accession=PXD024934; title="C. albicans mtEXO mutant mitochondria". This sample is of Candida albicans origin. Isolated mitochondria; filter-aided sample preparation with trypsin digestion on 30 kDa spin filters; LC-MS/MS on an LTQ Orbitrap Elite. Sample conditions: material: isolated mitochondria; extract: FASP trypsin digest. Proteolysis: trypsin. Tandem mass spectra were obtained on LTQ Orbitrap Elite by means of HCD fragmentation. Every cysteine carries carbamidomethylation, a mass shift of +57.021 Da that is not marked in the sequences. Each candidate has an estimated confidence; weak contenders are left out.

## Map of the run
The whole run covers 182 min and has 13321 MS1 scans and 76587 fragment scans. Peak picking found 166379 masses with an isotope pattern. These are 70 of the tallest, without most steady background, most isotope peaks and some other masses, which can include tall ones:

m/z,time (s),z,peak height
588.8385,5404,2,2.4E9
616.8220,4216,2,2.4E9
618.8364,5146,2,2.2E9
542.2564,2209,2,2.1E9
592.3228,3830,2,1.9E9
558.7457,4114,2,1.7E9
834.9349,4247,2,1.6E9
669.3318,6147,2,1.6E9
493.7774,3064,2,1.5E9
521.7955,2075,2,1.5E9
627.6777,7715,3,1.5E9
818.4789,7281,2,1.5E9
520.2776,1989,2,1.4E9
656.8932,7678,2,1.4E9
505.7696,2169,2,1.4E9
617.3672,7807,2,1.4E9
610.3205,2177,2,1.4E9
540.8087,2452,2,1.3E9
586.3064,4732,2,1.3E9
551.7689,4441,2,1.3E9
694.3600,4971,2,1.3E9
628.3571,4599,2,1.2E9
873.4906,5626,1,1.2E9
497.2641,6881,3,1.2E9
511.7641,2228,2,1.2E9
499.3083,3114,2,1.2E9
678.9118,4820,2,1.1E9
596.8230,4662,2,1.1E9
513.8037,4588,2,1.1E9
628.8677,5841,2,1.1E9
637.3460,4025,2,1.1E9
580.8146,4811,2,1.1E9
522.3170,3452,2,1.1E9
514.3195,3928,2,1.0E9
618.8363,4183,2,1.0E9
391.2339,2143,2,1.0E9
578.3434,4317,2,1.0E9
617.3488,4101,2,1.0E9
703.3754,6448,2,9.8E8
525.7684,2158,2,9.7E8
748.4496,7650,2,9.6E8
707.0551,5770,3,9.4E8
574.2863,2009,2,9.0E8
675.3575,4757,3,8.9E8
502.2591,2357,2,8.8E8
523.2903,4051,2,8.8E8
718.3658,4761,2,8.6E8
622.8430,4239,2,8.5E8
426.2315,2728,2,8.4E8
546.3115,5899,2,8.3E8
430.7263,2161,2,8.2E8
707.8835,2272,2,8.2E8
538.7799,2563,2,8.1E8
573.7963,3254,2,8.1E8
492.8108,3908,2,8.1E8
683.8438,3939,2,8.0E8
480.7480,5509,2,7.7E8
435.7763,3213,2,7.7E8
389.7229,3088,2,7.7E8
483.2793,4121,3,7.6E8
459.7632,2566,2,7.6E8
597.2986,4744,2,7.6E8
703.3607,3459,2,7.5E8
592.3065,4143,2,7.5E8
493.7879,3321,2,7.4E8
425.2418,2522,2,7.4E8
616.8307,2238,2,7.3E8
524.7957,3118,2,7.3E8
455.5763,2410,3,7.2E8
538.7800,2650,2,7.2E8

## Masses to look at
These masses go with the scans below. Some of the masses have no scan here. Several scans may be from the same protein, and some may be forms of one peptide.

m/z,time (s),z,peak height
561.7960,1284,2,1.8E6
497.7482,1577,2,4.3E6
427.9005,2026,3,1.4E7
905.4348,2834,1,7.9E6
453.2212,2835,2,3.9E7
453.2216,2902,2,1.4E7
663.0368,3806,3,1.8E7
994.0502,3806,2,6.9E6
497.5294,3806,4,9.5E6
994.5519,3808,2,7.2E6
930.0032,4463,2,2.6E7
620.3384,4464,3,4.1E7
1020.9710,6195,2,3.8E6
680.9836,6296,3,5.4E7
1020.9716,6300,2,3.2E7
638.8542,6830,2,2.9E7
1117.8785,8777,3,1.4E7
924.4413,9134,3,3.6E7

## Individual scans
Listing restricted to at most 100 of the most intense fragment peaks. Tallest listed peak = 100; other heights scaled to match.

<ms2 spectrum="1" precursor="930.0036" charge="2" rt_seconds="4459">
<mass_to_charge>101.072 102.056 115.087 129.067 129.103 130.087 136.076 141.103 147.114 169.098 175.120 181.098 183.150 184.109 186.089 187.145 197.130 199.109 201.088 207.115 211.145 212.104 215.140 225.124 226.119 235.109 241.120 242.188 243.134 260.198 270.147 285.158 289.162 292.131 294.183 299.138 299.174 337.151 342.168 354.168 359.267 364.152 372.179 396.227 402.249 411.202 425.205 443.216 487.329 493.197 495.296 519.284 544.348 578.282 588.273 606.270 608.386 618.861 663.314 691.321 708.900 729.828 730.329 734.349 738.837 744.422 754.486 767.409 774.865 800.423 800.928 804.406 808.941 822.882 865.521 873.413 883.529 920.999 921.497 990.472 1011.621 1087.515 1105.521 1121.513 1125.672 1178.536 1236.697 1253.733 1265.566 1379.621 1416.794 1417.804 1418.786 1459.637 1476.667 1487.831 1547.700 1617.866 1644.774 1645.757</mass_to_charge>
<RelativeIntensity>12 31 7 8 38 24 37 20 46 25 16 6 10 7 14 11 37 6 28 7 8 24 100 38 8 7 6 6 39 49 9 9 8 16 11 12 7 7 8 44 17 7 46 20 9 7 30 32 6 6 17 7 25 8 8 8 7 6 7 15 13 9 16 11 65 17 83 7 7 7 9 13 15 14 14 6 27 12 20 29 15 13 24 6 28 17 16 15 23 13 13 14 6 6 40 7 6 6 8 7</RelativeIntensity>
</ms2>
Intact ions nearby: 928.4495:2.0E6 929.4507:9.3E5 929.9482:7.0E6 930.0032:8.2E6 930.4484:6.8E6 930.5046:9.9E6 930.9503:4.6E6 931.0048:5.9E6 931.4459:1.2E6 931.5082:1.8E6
Peptide call: EIEAYQNKEPLGQVLK
Posterior probability: 0.99
Other possibilities: n/a
Assignments:
| m/z | ion |
|---|---|
| 101.072 | imm(Q) |
| 102.056 | a1 |
| 129.103 | y1-H2O |
| 130.087 | y1-NH3 |
| 136.076 | imm(Y) |
| 147.114 | y1 |
| 183.150 | int(PL-CO) |
| 186.089 | int(GQ) |
| 201.088 | int(EA) |
| 207.115 | int(AY-CO) |
| 211.145 | int(PL) |
| 215.140 | a2 |
| 225.124 | b2-H2O |
| 235.109 | int(AY) |
| 242.188 | y2-H2O |
| 243.134 | b2 |
| 260.198 | y2 |
| 285.158 | int(GQV) |
| 292.131 | int(YQ) |
| 299.174 | int(LGQ) |
| 354.168 | b3-H2O |
| 359.267 | y3 |
| 364.152 | int(EAY) |
| 372.179 | b3 |
| 396.227 | int(PLGQ) |
| 425.205 | b4-H2O |
| 443.216 | b4 |
| 487.329 | y4 |
| 495.296 | int(PLGQV) |
| 544.348 | y5 |
| 588.273 | b5-H2O |
| 618.861 | y11-NH3 2+ |
| 708.900 | y12 2+ |
| 744.422 | y13 2+ |
| 754.486 | y7 |
| 800.423 | y14-NH3 2+ |
| 800.928 | y14-NH3 2+ isotope |
| 808.941 | y14 2+ |
| 865.521 | y8-H2O |
| 883.529 | y8 |
| 920.999 | precursor-H2O 2+ |
| 921.497 | precursor-NH3 2+ |
| 1011.621 | y9 |
| 1087.515 | b9-H2O |
| 1105.521 | b9 |
| 1125.672 | y10 |
| 1236.697 | y11-NH3 |
| 1253.733 | y11 |
| 1416.794 | y12 |
| 1417.804 | y12 isotope |
| 1487.831 | y13 |
Probable second peptide in the scan: ITPAPNSGMGEICEINR [z=2] - y1 175.120, y2 289.162, y3 402.249, y5 691.321, y6 804.406, y8 990.472, y9 1121.513, y10 1178.536, y11 1265.566, y12 1379.621, y13 1476.667, y14 1547.700

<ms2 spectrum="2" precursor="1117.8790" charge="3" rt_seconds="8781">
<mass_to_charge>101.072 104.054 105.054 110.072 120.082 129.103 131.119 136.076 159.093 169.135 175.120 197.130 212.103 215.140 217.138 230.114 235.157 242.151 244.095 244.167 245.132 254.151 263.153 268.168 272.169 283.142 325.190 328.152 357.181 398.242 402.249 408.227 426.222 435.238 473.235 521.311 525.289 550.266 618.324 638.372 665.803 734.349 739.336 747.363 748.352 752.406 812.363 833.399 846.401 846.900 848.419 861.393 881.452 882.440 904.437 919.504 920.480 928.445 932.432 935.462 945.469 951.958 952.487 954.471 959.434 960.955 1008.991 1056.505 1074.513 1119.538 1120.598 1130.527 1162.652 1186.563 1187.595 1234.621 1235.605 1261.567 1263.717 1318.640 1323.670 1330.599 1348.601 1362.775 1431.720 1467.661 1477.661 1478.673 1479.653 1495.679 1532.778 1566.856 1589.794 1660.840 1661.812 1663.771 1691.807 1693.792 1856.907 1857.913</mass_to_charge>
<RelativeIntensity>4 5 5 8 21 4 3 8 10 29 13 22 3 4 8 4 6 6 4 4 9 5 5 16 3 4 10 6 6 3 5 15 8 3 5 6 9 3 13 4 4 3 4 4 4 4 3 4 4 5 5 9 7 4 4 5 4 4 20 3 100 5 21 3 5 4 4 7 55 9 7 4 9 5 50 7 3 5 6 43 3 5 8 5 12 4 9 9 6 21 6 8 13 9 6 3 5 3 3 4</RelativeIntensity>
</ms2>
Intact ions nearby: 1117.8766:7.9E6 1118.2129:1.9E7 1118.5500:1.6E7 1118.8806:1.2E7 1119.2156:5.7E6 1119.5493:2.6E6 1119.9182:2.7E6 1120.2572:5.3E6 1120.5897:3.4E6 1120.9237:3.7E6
Peptide call: LQDYGFHAPTMSFPVAGTLMIEPTESENLR
Posterior probability: 0.99
Other possibilities: n/a
Assignments:
| m/z | ion |
|---|---|
| 101.072 | imm(Q) |
| 104.054 | imm(M) |
| 110.072 | imm(H) |
| 120.082 | imm(F) |
| 136.076 | imm(Y) |
| 169.135 | int(PV-CO) |
| 175.120 | y1 |
| 197.130 | int(PV) |
| 212.103 | int(AGT-H2O) |
| 215.140 | int(TL) |
| 230.114 | int(AGT) |
| 242.151 | b2 |
| 244.095 | int(QD) |
| 245.132 | int(FP) |
| 268.168 | int(PVA) |
| 325.190 | int(PVAG) |
| 328.152 | int(EPT) |
| 357.181 | b3 |
| 402.249 | y3 |
| 473.235 | y8 2+ |
| 618.324 | y5 |
| 665.803 | b12-H2O 2+ |
| 739.336 | b13-H2O 2+ |
| 747.363 | y6 |
| 748.352 | b13 2+ |
| 833.399 | a7 |
| 846.401 | b15 2+ |
| 846.900 | b15 2+ isotope |
| 848.419 | y7 |
| 861.393 | b7 |
| 904.437 | a8 |
| 920.480 | y17-NH3 2+ |
| 928.445 | y8-NH3 |
| 932.432 | b8 |
| 945.469 | y8 |
| 951.958 | b18-H2O 2+ |
| 960.955 | b18 2+ |
| 1008.991 | b19-NH3 2+ |
| 1056.505 | y9-H2O |
| 1074.513 | y9 |
| 1130.527 | b10 |
| 1187.595 | y10 |
| 1261.567 | b11 |
| 1318.640 | y11 |
| 1330.599 | b12-H2O |
| 1348.601 | b12 |
| 1431.720 | y12 |
| 1477.661 | b13-H2O |
| 1478.673 | b13-H2O isotope |
| 1495.679 | b13 |
| 1532.778 | y13 |
| 1589.794 | y14 |
| 1660.840 | y15 |
| 1691.807 | b15 |

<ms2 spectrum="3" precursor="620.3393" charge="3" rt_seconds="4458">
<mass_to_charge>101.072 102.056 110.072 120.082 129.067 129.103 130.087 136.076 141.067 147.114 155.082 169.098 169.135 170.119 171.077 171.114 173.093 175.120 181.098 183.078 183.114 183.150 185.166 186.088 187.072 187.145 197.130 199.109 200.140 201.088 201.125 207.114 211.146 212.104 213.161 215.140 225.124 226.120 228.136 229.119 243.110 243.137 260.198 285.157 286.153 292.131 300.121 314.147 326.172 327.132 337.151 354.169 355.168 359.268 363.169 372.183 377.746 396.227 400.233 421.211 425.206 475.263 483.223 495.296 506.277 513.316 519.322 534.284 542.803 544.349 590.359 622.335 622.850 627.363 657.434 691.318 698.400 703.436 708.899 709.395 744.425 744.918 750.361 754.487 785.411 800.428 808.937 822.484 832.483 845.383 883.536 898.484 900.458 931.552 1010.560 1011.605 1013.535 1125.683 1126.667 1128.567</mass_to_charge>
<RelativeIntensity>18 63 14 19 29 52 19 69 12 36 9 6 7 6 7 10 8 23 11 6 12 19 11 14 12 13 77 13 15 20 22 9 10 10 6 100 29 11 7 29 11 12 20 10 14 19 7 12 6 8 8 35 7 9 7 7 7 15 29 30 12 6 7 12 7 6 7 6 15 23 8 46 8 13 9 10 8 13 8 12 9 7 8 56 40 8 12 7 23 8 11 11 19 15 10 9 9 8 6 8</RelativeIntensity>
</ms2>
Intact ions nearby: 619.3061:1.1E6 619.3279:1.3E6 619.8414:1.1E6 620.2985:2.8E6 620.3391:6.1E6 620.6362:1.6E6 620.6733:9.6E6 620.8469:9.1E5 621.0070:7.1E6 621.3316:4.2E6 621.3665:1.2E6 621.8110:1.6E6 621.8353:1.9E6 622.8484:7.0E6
Same neutral mass as scan 1, at another charge and at about the same time. The peaks in common include scan 1's y5, y7, y8, y9, y10, y12 2+, y13 2+ and y14 2+.
Peptide call: EIEAYQNKEPLGQVLK
Posterior probability: 0.99
Other possibilities: n/a
Assignments:
| m/z | ion |
|---|---|
| 101.072 | imm(Q) |
| 102.056 | a1 |
| 129.103 | y1-H2O |
| 130.087 | y1-NH3 |
| 136.076 | imm(Y) |
| 147.114 | y1 |
| 215.140 | a2 |
| 225.124 | b2-H2O |
| 243.137 | b2 |
| 260.198 | y2 |
| 285.157 | int(GQV) |
| 354.169 | b3-H2O |
| 359.268 | y3 |
| 363.169 | int(AYQ) |
| 372.183 | b3 |
| 377.746 | y7 2+ |
| 396.227 | int(PLGQ) |
| 425.206 | b4-H2O |
| 495.296 | int(PLGQV) |
| 544.349 | y5 |
| 627.363 | y11 2+ |
| 657.434 | y6 |
| 708.899 | y12 2+ |
| 709.395 | y12 2+ isotope |
| 744.425 | y13 2+ |
| 754.487 | y7 |
| 800.428 | y14-NH3 2+ |
| 808.937 | y14 2+ |
| 883.536 | y8 |
| 1011.605 | y9 |
| 1125.683 | y10 |

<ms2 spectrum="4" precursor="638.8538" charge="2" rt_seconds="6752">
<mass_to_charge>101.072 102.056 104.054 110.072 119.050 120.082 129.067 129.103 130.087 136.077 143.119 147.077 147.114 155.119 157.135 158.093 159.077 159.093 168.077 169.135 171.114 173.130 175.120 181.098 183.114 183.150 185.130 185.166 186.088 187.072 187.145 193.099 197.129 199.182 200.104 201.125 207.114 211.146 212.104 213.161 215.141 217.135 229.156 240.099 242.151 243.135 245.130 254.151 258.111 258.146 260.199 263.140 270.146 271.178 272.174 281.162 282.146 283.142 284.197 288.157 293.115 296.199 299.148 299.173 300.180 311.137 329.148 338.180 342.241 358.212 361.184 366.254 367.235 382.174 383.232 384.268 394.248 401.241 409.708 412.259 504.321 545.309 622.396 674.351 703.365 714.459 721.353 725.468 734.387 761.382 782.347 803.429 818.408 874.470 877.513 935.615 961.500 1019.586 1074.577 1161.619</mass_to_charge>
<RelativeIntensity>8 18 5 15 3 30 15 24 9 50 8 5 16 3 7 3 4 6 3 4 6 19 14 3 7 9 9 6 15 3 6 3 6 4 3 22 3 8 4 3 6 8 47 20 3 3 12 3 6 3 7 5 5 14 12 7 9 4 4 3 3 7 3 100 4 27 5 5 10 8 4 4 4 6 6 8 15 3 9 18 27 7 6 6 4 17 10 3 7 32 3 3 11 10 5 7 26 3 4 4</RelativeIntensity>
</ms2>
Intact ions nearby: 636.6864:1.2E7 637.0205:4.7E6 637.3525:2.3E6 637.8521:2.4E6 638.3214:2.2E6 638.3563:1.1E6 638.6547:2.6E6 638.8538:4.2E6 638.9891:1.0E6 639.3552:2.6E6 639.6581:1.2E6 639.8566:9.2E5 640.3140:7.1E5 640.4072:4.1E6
Peptide call: EQAAYPLPFLK
Posterior probability: 0.99
Other possibilities: n/a
Assignments:
| m/z | ion |
|---|---|
| 101.072 | imm(Q) |
| 102.056 | a1 |
| 120.082 | imm(F) |
| 129.103 | y1-H2O |
| 130.087 | y1-NH3 |
| 136.077 | imm(Y) |
| 147.114 | y1 |
| 240.099 | b2-H2O |
| 258.111 | b2 |
| 260.199 | y2 |
| 311.137 | b3-H2O |
| 329.148 | b3 |
| 358.212 | int(LPF) |
| 382.174 | b4-H2O |
| 504.321 | y4 |
| 714.459 | y6 |

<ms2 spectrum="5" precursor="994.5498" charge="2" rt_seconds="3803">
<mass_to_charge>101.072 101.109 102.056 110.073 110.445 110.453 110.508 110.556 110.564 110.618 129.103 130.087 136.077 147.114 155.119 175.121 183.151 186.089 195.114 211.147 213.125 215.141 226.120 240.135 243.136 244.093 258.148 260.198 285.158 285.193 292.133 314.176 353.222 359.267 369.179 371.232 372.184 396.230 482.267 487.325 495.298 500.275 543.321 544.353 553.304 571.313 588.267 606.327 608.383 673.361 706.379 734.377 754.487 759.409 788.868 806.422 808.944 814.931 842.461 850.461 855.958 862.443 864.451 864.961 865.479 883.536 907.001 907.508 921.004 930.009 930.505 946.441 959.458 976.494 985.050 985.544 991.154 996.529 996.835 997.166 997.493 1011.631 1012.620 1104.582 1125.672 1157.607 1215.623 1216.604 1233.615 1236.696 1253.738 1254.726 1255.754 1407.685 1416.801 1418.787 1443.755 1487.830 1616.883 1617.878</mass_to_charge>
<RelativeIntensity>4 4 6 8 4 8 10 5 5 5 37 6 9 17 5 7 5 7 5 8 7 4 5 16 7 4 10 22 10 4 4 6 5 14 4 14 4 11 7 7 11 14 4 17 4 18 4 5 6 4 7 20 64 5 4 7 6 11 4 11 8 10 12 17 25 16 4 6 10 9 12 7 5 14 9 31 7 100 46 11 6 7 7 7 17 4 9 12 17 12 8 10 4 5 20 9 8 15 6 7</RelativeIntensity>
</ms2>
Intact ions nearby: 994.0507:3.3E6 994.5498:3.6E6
Peptide call: KEIEAYQNKEPLGQVLK as its M+1 isotope
Posterior probability: 0.99
Other possibilities: n/a
Assignments:
| m/z | ion |
|---|---|
| 101.072 | imm(Q) |
| 101.109 | a1 |
| 102.056 | imm(E) |
| 129.103 | y1-H2O |
| 130.087 | y1-NH3 |
| 136.077 | imm(Y) |
| 147.114 | y1 |
| 183.151 | int(PL-CO) |
| 186.089 | int(GQ) |
| 211.147 | int(PL) |
| 215.141 | int(EI-CO) |
| 240.135 | b2-H2O |
| 243.136 | int(EI) |
| 258.148 | b2 |
| 260.198 | y2 |
| 285.158 | int(GQV) |
| 292.133 | int(YQ) |
| 314.176 | int(IEA) |
| 353.222 | b3-H2O |
| 359.267 | y3 |
| 371.232 | b3 |
| 396.230 | int(PLGQ) |
| 482.267 | b4-H2O |
| 487.325 | y4 |
| 495.298 | int(PLGQV) |
| 500.275 | b4 |
| 543.321 | a5 |
| 544.353 | y5 |
| 553.304 | b5-H2O |
| 571.313 | b5 |
| 608.383 | int(PLGQVL) |
| 706.379 | a6 |
| 734.377 | b6 |
| 754.487 | y7 |
| 806.422 | b14-NH3 2+ |
| 808.944 | y14 2+ |
| 814.931 | b14 2+ |
| 855.958 | b15-NH3 2+ |
| 862.443 | b7 |
| 864.451 | b15 2+ |
| 864.961 | b15 2+ isotope |
| 865.479 | y15 2+ |
| 883.536 | y8 |
| 921.004 | b16 2+ |
| 930.009 | y16 2+ |
| 930.505 | y16 2+ isotope |
| 959.458 | b8-NH3 |
| 976.494 | b8 |
| 985.050 | precursor-H2O 2+ |
| 985.544 | precursor-NH3 2+ |
| 1011.631 | y9 |
| 1104.582 | b9 |
| 1125.672 | y10 |
| 1215.623 | b10-H2O |
| 1216.604 | b10-NH3 |
| 1233.615 | b10 |
| 1236.696 | y11-NH3 |
| 1253.738 | y11 |
| 1416.801 | y12 |
| 1443.755 | b12 |
| 1487.830 | y13 |
| 1616.883 | y14 |
| 1617.878 | y14 isotope |

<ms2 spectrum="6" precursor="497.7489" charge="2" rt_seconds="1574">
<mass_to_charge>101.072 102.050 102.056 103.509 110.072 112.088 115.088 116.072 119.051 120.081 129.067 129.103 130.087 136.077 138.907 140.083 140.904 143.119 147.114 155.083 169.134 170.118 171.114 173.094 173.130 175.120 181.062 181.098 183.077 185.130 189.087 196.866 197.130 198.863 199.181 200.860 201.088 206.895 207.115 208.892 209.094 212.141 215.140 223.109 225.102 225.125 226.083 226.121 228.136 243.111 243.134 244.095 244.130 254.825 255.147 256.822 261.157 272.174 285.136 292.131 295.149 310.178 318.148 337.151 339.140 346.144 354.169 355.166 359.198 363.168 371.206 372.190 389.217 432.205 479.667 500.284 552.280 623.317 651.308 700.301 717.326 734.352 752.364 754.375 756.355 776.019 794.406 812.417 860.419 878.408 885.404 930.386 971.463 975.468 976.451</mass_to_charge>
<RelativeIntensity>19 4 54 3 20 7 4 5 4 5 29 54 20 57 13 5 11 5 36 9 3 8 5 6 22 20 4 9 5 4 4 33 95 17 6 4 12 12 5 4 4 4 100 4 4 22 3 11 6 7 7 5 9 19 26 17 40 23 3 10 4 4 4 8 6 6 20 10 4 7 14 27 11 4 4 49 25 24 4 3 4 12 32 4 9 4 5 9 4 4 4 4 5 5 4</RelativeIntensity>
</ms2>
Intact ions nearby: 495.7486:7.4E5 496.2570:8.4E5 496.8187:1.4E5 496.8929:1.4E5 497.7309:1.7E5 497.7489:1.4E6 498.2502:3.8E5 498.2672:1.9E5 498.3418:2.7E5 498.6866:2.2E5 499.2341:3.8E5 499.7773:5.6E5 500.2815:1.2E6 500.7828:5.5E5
Relative to scan 1, this peptide measures about 864.51 Da lighter. Recurring here: that scan's b2 and y1. Moved by the same mass: scan 1's y10 to 261.157 (y2 here), y11 to 389.217 (y3 here), y12 to 552.280 (y4 here), y13 to 623.317 (y5 here).
Peptide call: EIEAYQNK
Posterior probability: 0.99
Other possibilities: n/a
Assignments:
| m/z | ion |
|---|---|
| 101.072 | imm(Q) |
| 102.056 | a1 |
| 129.103 | y1-H2O |
| 130.087 | y1-NH3 |
| 136.077 | imm(Y) |
| 147.114 | y1 |
| 215.140 | a2 |
| 225.125 | b2-H2O |
| 243.134 | b2 |
| 244.130 | y2-NH3 |
| 261.157 | y2 |
| 354.169 | b3-H2O |
| 363.168 | int(AYQ) |
| 371.206 | y3-H2O |
| 372.190 | y3-NH3 |
| 389.217 | y3 |
| 552.280 | y4 |
| 623.317 | y5 |
| 734.352 | y6-H2O |
| 752.364 | y6 |

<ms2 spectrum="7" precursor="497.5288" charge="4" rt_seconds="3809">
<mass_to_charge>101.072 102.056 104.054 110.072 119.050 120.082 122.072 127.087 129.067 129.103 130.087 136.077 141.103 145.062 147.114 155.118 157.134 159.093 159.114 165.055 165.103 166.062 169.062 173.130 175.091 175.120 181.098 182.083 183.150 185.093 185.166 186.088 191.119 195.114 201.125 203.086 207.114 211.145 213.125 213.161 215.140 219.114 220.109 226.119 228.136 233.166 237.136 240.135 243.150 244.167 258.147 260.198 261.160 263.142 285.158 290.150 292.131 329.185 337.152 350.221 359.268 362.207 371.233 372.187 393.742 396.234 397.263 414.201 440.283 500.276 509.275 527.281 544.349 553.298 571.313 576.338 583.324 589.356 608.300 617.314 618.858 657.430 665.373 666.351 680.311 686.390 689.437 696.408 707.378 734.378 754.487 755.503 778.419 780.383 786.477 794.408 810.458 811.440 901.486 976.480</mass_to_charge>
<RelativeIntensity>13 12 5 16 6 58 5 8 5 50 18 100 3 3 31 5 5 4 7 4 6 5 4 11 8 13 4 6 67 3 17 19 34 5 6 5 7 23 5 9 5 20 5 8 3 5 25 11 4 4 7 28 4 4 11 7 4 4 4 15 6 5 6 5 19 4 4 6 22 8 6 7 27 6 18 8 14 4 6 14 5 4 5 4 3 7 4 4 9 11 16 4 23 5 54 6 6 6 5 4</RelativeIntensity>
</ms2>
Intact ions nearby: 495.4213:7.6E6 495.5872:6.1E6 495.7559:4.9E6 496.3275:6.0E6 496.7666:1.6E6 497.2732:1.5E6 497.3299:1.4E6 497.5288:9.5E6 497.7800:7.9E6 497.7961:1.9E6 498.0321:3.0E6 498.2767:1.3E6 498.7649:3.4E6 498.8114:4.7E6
Compared with scan 3, this peptide measures about 128.09 Da heavier. Shared peaks include scan 3's y1, y2, y3, y5, y6 and y7. Moved by the same mass: scan 3's b2 to 371.233 (b3 here), b3 to 500.276 (b4 here).
Peptide call: KEIEAYQNKEPLGQVLK
Posterior probability: 0.99
Other possibilities: n/a
Assignments:
| m/z | ion |
|---|---|
| 101.072 | imm(Q) |
| 102.056 | imm(E) |
| 129.103 | y1-H2O |
| 130.087 | y1-NH3 |
| 136.077 | imm(Y) |
| 147.114 | y1 |
| 240.135 | b2-H2O |
| 244.167 | y4 2+ |
| 258.147 | b2 |
| 260.198 | y2 |
| 285.158 | int(GQV) |
| 359.268 | y3 |
| 371.233 | b3 |
| 372.187 | int(NKE) |
| 500.276 | b4 |
| 544.349 | y5 |
| 553.298 | b5-H2O |
| 571.313 | b5 |
| 617.314 | b10 2+ |
| 618.858 | y11-NH3 2+ |
| 657.430 | y6 |
| 734.378 | b6 |
| 754.487 | y7 |
| 976.480 | b8 |

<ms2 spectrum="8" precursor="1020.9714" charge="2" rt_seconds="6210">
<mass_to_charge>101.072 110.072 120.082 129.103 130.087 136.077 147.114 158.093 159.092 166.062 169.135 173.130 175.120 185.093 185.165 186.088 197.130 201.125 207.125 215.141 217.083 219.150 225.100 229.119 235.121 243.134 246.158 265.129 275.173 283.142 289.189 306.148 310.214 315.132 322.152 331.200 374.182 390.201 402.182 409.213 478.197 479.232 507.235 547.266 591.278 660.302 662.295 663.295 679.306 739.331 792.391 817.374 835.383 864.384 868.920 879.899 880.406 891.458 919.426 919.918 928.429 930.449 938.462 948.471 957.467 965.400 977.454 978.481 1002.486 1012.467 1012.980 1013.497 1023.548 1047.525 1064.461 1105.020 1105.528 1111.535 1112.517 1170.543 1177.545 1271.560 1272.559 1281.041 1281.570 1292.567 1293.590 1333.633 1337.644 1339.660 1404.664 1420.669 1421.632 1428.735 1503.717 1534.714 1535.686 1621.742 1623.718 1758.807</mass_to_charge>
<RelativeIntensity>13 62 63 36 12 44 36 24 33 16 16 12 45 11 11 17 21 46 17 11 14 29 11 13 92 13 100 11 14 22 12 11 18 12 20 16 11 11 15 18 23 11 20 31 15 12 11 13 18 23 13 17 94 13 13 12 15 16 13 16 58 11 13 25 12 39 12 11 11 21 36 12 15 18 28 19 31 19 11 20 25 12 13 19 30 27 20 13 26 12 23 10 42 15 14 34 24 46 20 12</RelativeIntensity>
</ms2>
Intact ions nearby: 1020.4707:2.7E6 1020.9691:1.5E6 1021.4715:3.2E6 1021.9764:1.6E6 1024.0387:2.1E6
Peptide call: NAPHSLEDIVSSEDWDAR
Posterior probability: 0.99
Other possibilities: n/a
Assignments:
| m/z | ion |
|---|---|
| 110.072 | imm(H) |
| 158.093 | a2 |
| 159.092 | imm(W) |
| 175.120 | y1 |
| 186.088 | b2 |
| 246.158 | y2 |
| 265.129 | b3-H2O |
| 283.142 | b3 |
| 322.152 | int(PHS) |
| 507.235 | b5 |
| 547.266 | y4 |
| 662.295 | y5 |
| 679.306 | int(PHSLED) |
| 739.331 | b14-NH3 2+ |
| 864.384 | b8 |
| 879.899 | y15 2+ |
| 880.406 | y15 2+ isotope |
| 919.426 | y16-H2O 2+ |
| 919.918 | y16-NH3 2+ |
| 928.429 | y16 2+ |
| 965.400 | y8 |
| 1012.467 | precursor-NH3 2+ |
| 1064.461 | y9 |
| 1177.545 | y10 |
| 1292.567 | y11 |
| 1421.632 | y12 |
| 1534.714 | y13 |
| 1621.742 | y14 |
| 1758.807 | y15 |

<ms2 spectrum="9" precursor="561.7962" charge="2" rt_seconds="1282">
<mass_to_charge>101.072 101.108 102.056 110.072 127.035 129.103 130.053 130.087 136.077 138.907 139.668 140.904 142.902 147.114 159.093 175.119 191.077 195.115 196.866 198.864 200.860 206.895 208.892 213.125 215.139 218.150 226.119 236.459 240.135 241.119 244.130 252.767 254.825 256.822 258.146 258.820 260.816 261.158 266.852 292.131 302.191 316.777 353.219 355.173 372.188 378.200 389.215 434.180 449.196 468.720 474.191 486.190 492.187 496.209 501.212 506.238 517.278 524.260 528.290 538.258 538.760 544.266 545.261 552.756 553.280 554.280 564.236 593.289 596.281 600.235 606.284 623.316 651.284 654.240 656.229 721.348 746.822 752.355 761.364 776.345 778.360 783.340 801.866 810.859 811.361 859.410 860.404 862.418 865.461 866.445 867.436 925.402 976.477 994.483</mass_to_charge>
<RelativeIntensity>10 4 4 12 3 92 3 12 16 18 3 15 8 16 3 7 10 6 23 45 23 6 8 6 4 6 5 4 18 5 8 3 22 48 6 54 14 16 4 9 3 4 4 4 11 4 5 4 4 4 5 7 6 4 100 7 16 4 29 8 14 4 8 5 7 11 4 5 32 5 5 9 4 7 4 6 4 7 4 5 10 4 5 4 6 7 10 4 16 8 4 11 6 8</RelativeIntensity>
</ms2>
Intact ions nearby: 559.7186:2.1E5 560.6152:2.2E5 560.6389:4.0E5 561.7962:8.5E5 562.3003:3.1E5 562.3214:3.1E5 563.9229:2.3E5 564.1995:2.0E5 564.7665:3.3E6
Compared with scan 6, this peptide measures about 128.09 Da heavier. Shared peaks include that scan's y1, y2, y3, y5 and y6.
Peptide call: KEIEAYQNK
Posterior probability: 0.99
Other possibilities: n/a
Assignments:
| m/z | ion |
|---|---|
| 101.072 | imm(Q) |
| 101.108 | a1 |
| 102.056 | imm(E) |
| 129.103 | y1-H2O |
| 130.087 | y1-NH3 |
| 136.077 | imm(Y) |
| 147.114 | y1 |
| 240.135 | b2-H2O |
| 241.119 | b2-NH3 |
| 244.130 | y2-NH3 |
| 258.146 | b2 |
| 261.158 | y2 |
| 353.219 | b3-H2O |
| 372.188 | y3-NH3 |
| 389.215 | y3 |
| 553.280 | precursor-NH3 2+ |
| 554.280 | b5-NH3 |
| 606.284 | y5-NH3 |
| 623.316 | y5 |
| 752.355 | y6 |
| 862.418 | b7 |
| 976.477 | b8 |
| 994.483 | y8 |

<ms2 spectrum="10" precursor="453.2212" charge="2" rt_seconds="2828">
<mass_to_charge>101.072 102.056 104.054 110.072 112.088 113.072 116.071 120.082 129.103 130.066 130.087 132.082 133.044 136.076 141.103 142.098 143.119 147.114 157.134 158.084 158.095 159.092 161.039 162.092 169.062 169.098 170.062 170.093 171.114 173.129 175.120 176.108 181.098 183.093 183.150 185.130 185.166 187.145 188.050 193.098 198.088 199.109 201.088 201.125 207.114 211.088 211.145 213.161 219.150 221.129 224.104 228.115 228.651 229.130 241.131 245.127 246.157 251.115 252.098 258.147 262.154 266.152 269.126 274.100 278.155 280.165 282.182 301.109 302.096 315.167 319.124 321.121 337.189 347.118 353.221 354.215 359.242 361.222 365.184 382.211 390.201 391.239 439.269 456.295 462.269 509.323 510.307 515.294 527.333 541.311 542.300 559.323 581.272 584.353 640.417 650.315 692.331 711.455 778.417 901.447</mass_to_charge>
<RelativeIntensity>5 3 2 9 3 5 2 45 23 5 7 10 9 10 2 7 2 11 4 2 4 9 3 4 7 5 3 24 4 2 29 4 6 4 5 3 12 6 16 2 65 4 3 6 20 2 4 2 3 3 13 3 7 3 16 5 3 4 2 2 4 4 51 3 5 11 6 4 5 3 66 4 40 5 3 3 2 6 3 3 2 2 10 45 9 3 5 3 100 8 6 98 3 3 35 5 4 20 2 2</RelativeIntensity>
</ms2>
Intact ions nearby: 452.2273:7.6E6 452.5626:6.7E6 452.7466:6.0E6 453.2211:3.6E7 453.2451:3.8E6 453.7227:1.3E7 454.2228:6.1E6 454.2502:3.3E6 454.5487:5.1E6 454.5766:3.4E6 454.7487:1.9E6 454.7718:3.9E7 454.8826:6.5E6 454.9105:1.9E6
Peptide call: CWPTVSR
Posterior probability: 0.99
Other possibilities: n/a
Assignments:
| m/z | ion |
|---|---|
| 112.088 | imm(R-NH3) |
| 133.044 | a1 |
| 158.095 | y1-NH3 |
| 159.092 | imm(W) |
| 175.120 | y1 |
| 245.127 | y2-NH3 |
| 262.154 | y2 |
| 280.165 | y5 2+ |
| 319.124 | a2 |
| 347.118 | b2 |
| 361.222 | y3 |
| 462.269 | y4 |
| 541.311 | y5-H2O |
| 542.300 | y5-NH3 |
| 559.323 | y5 |

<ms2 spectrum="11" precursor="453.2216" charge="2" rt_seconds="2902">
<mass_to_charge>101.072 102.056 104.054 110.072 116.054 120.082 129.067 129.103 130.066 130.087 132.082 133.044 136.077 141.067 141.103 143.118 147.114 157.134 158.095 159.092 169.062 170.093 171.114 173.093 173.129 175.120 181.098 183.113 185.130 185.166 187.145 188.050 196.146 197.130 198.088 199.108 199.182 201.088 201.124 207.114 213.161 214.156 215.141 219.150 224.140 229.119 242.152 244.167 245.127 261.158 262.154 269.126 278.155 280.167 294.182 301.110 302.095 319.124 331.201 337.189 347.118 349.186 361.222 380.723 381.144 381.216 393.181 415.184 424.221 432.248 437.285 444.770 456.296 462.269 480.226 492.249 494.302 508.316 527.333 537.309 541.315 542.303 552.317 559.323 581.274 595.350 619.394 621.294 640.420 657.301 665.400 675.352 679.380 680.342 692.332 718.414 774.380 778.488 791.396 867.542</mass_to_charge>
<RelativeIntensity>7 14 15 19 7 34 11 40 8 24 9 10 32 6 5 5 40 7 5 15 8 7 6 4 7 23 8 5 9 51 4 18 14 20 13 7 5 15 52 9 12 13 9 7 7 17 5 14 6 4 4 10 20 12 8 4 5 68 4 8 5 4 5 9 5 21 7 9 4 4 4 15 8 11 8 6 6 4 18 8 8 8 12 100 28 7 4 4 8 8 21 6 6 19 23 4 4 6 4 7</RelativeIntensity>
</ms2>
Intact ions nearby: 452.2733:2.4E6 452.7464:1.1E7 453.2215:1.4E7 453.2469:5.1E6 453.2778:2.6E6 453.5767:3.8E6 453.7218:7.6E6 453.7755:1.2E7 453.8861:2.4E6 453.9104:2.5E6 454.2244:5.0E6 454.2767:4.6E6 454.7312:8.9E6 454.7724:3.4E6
Same precursor as scan 10. The peaks in common include that scan's b2, y1, y2, y3, y4, y5 and y5 2+.
Peptide call: CWPTVSR
Posterior probability: 0.98
Other possibilities: n/a
Assignments:
| m/z | ion |
|---|---|
| 133.044 | a1 |
| 158.095 | y1-NH3 |
| 159.092 | imm(W) |
| 175.120 | y1 |
| 245.127 | y2-NH3 |
| 262.154 | y2 |
| 280.167 | y5 2+ |
| 319.124 | a2 |
| 347.118 | b2 |
| 361.222 | y3 |
| 462.269 | y4 |
| 541.315 | y5-H2O |
| 542.303 | y5-NH3 |
| 559.323 | y5 |

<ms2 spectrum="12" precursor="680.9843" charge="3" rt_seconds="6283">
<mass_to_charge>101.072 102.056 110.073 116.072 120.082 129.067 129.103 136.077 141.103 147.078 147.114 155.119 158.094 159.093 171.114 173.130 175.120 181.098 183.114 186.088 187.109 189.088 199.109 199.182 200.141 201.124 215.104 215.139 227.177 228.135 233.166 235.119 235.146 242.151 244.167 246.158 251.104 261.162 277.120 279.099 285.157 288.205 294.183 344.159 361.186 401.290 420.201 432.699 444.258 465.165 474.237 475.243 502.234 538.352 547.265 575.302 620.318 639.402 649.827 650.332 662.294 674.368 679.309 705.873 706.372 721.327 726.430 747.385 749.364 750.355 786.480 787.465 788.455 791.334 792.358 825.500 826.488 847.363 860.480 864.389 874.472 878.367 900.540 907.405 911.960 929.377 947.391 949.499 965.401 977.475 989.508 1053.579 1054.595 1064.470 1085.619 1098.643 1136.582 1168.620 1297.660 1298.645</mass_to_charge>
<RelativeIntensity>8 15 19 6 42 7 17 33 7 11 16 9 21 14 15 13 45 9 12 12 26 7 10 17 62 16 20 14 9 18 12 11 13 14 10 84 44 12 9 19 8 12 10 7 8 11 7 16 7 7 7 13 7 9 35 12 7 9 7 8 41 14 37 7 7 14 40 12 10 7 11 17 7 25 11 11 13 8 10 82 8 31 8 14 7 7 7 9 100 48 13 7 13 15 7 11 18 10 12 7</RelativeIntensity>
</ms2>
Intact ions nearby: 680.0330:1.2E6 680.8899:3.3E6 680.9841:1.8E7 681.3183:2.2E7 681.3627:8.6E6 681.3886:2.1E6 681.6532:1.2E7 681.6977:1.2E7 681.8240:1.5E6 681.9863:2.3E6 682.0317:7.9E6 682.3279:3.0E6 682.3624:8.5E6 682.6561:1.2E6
Same neutral mass as scan 8, at another charge. Shared peaks include that scan's b2, b8, y1, y2, y4, y5, y8 and y9.
Peptide call: NAPHSLEDIVSSEDWDAR
Posterior probability: 0.99
Other possibilities: n/a
Assignments:
| m/z | ion |
|---|---|
| 102.056 | imm(E) |
| 110.073 | imm(H) |
| 158.094 | a2 |
| 159.093 | imm(W) |
| 175.120 | y1 |
| 181.098 | y3 2+ |
| 186.088 | b2 |
| 246.158 | y2 |
| 344.159 | y3-NH3 |
| 361.186 | y3 |
| 420.201 | b4 |
| 432.699 | b8 2+ |
| 547.265 | y4 |
| 620.318 | b6 |
| 662.294 | y5 |
| 679.309 | int(PHSLED) |
| 749.364 | b7 |
| 791.334 | y6 |
| 847.363 | b8-NH3 |
| 864.389 | b8 |
| 878.367 | y7 |
| 947.391 | y8-H2O |
| 965.401 | y8 |
| 977.475 | b9 |
| 1064.470 | y9 |
Probable second peptide in the scan: VYPTILVMAPTR [z=2] - y4 444.258, y5 575.302, y6 674.368, b7 786.480, y8 900.540, b10 1085.619, y10 1098.643

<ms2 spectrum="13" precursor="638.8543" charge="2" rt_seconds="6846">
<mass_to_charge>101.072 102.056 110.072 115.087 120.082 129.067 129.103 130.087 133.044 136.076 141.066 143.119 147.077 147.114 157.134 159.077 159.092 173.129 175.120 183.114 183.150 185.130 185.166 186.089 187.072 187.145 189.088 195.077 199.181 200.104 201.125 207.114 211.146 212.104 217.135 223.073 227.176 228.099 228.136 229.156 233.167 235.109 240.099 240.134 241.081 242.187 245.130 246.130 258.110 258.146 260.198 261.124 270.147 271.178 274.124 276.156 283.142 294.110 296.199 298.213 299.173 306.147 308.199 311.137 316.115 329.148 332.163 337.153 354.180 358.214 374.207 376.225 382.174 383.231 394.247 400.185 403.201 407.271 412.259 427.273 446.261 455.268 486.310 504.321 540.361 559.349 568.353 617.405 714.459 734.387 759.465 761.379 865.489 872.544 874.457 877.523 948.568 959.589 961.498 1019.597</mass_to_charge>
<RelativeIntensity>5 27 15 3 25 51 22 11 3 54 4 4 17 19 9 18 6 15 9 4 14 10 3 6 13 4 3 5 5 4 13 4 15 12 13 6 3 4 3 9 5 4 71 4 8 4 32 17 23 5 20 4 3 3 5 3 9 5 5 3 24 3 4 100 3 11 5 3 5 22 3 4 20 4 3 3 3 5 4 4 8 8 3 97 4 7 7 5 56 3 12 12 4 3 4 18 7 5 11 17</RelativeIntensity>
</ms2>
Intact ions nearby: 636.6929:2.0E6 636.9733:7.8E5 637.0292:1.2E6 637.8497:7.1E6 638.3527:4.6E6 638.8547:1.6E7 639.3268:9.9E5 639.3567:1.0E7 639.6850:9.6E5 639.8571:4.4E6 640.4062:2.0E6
The same precursor as scan 4, but 2 min later. Recurring here: scan 4's b2, b3, y1, y2, y4 and y6.
Peptide call: EQAAYPLPFLK
Posterior probability: 0.99
Other possibilities: n/a
Assignments:
| m/z | ion |
|---|---|
| 101.072 | imm(Q) |
| 102.056 | a1 |
| 120.082 | imm(F) |
| 129.103 | y1-H2O |
| 130.087 | y1-NH3 |
| 136.076 | imm(Y) |
| 147.114 | y1 |
| 183.150 | int(PL-CO) |
| 200.104 | int(QA) |
| 207.114 | int(AY-CO) |
| 211.146 | int(PL) |
| 217.135 | int(PF-CO) |
| 235.109 | int(AY) |
| 240.099 | b2-H2O |
| 241.081 | b2-NH3 |
| 242.187 | y2-H2O |
| 245.130 | int(PF) |
| 258.110 | b2 |
| 260.198 | y2 |
| 261.124 | int(YP) |
| 306.147 | int(AAY) |
| 308.199 | int(PLP) |
| 311.137 | b3-H2O |
| 329.148 | b3 |
| 332.163 | int(AYP) |
| 358.214 | int(LPF) |
| 374.207 | int(YPL) |
| 382.174 | b4-H2O |
| 400.185 | b4 |
| 403.201 | int(AAYP) |
| 407.271 | y3 |
| 455.268 | int(PLPF) |
| 486.310 | y4-H2O |
| 504.321 | y4 |
| 568.353 | int(PLPFL) |
| 617.405 | y5 |
| 714.459 | y6 |
| 877.523 | y7 |
| 948.568 | y8 |
| 1019.597 | y9 |

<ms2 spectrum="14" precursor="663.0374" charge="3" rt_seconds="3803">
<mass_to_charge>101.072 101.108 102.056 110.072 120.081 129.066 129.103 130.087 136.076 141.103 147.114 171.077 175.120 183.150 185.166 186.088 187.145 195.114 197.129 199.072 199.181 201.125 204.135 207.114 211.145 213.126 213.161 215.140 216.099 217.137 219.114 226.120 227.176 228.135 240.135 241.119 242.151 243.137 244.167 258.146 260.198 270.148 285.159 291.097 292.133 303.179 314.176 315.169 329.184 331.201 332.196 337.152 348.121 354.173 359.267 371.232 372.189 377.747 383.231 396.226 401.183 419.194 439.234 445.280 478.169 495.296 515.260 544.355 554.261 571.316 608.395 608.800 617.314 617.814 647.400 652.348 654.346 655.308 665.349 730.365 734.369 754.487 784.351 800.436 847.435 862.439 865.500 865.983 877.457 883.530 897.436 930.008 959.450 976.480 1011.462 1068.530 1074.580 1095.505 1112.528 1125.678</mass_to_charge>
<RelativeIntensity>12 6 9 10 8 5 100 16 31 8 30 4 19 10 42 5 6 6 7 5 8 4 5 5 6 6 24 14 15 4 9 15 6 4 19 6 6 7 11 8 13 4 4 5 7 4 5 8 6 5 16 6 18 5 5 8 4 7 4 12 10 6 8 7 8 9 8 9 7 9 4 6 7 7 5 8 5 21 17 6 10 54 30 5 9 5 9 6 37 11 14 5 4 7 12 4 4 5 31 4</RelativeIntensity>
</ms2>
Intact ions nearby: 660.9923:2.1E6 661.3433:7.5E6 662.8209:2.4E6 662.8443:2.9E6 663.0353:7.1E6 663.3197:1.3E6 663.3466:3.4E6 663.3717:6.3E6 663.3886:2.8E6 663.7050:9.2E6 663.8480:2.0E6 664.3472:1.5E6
Same neutral mass as scan 7, in a different charge state and at about the same time. Shared peaks include scan 7's b8, b10 2+, y1, y2, y3, y4 2+, y5 and y7.
Peptide call: KEIEAYQNKEPLGQVLK
Posterior probability: 0.99
Other possibilities: n/a
Assignments:
| m/z | ion |
|---|---|
| 101.072 | imm(Q) |
| 101.108 | a1 |
| 102.056 | imm(E) |
| 129.103 | y1-H2O |
| 130.087 | y1-NH3 |
| 136.076 | imm(Y) |
| 147.114 | y1 |
| 240.135 | b2-H2O |
| 241.119 | b2-NH3 |
| 244.167 | y4 2+ |
| 258.146 | b2 |
| 260.198 | y2 |
| 285.159 | int(GQV) |
| 359.267 | y3 |
| 371.232 | b3 |
| 372.189 | int(NKE) |
| 377.747 | y7 2+ |
| 396.226 | int(PLGQ) |
| 495.296 | int(PLGQV) |
| 544.355 | y5 |
| 571.316 | b5 |
| 608.800 | b10-NH3 2+ |
| 617.314 | b10 2+ |
| 617.814 | b10 2+ isotope |
| 734.369 | b6 |
| 754.487 | y7 |
| 800.436 | y14-NH3 2+ |
| 862.439 | b7 |
| 883.530 | y8 |
| 930.008 | y16 2+ |
| 959.450 | b8-NH3 |
| 976.480 | b8 |
| 1125.678 | y10 |

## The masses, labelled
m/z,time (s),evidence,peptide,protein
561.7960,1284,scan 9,KEIEAYQNK,GCV2
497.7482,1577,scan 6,EIEAYQNK,GCV2
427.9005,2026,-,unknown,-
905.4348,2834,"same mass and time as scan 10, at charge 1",CWPTVSR,GCV2
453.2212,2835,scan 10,CWPTVSR,GCV2
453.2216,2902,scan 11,CWPTVSR,GCV2
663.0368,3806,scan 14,KEIEAYQNKEPLGQVLK,GCV2
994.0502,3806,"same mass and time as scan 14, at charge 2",KEIEAYQNKEPLGQVLK,GCV2
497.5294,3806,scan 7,KEIEAYQNKEPLGQVLK,GCV2
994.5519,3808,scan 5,KEIEAYQNKEPLGQVLK as its M+1 isotope,GCV2
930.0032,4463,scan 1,EIEAYQNKEPLGQVLK,GCV2
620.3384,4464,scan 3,EIEAYQNKEPLGQVLK,GCV2
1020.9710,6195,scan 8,NAPHSLEDIVSSEDWDAR,GCV2
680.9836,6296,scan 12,NAPHSLEDIVSSEDWDAR,GCV2
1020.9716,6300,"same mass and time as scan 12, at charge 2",NAPHSLEDIVSSEDWDAR,GCV2
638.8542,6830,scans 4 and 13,EQAAYPLPFLK,GCV2
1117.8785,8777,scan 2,LQDYGFHAPTMSFPVAGTLMIEPTESENLR,GCV2
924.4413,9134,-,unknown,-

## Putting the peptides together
- Scans 1, 2, 3, 4, 5, 6, 7, 8, 9, 10, 11, 12, 13 and 14: 8 peptides of Glycine cleavage system P protein (GCV2, A0A1D8PE97). These scans cover residues 873-902, 916-950, 955-965 and 969-975 of its 999 residues.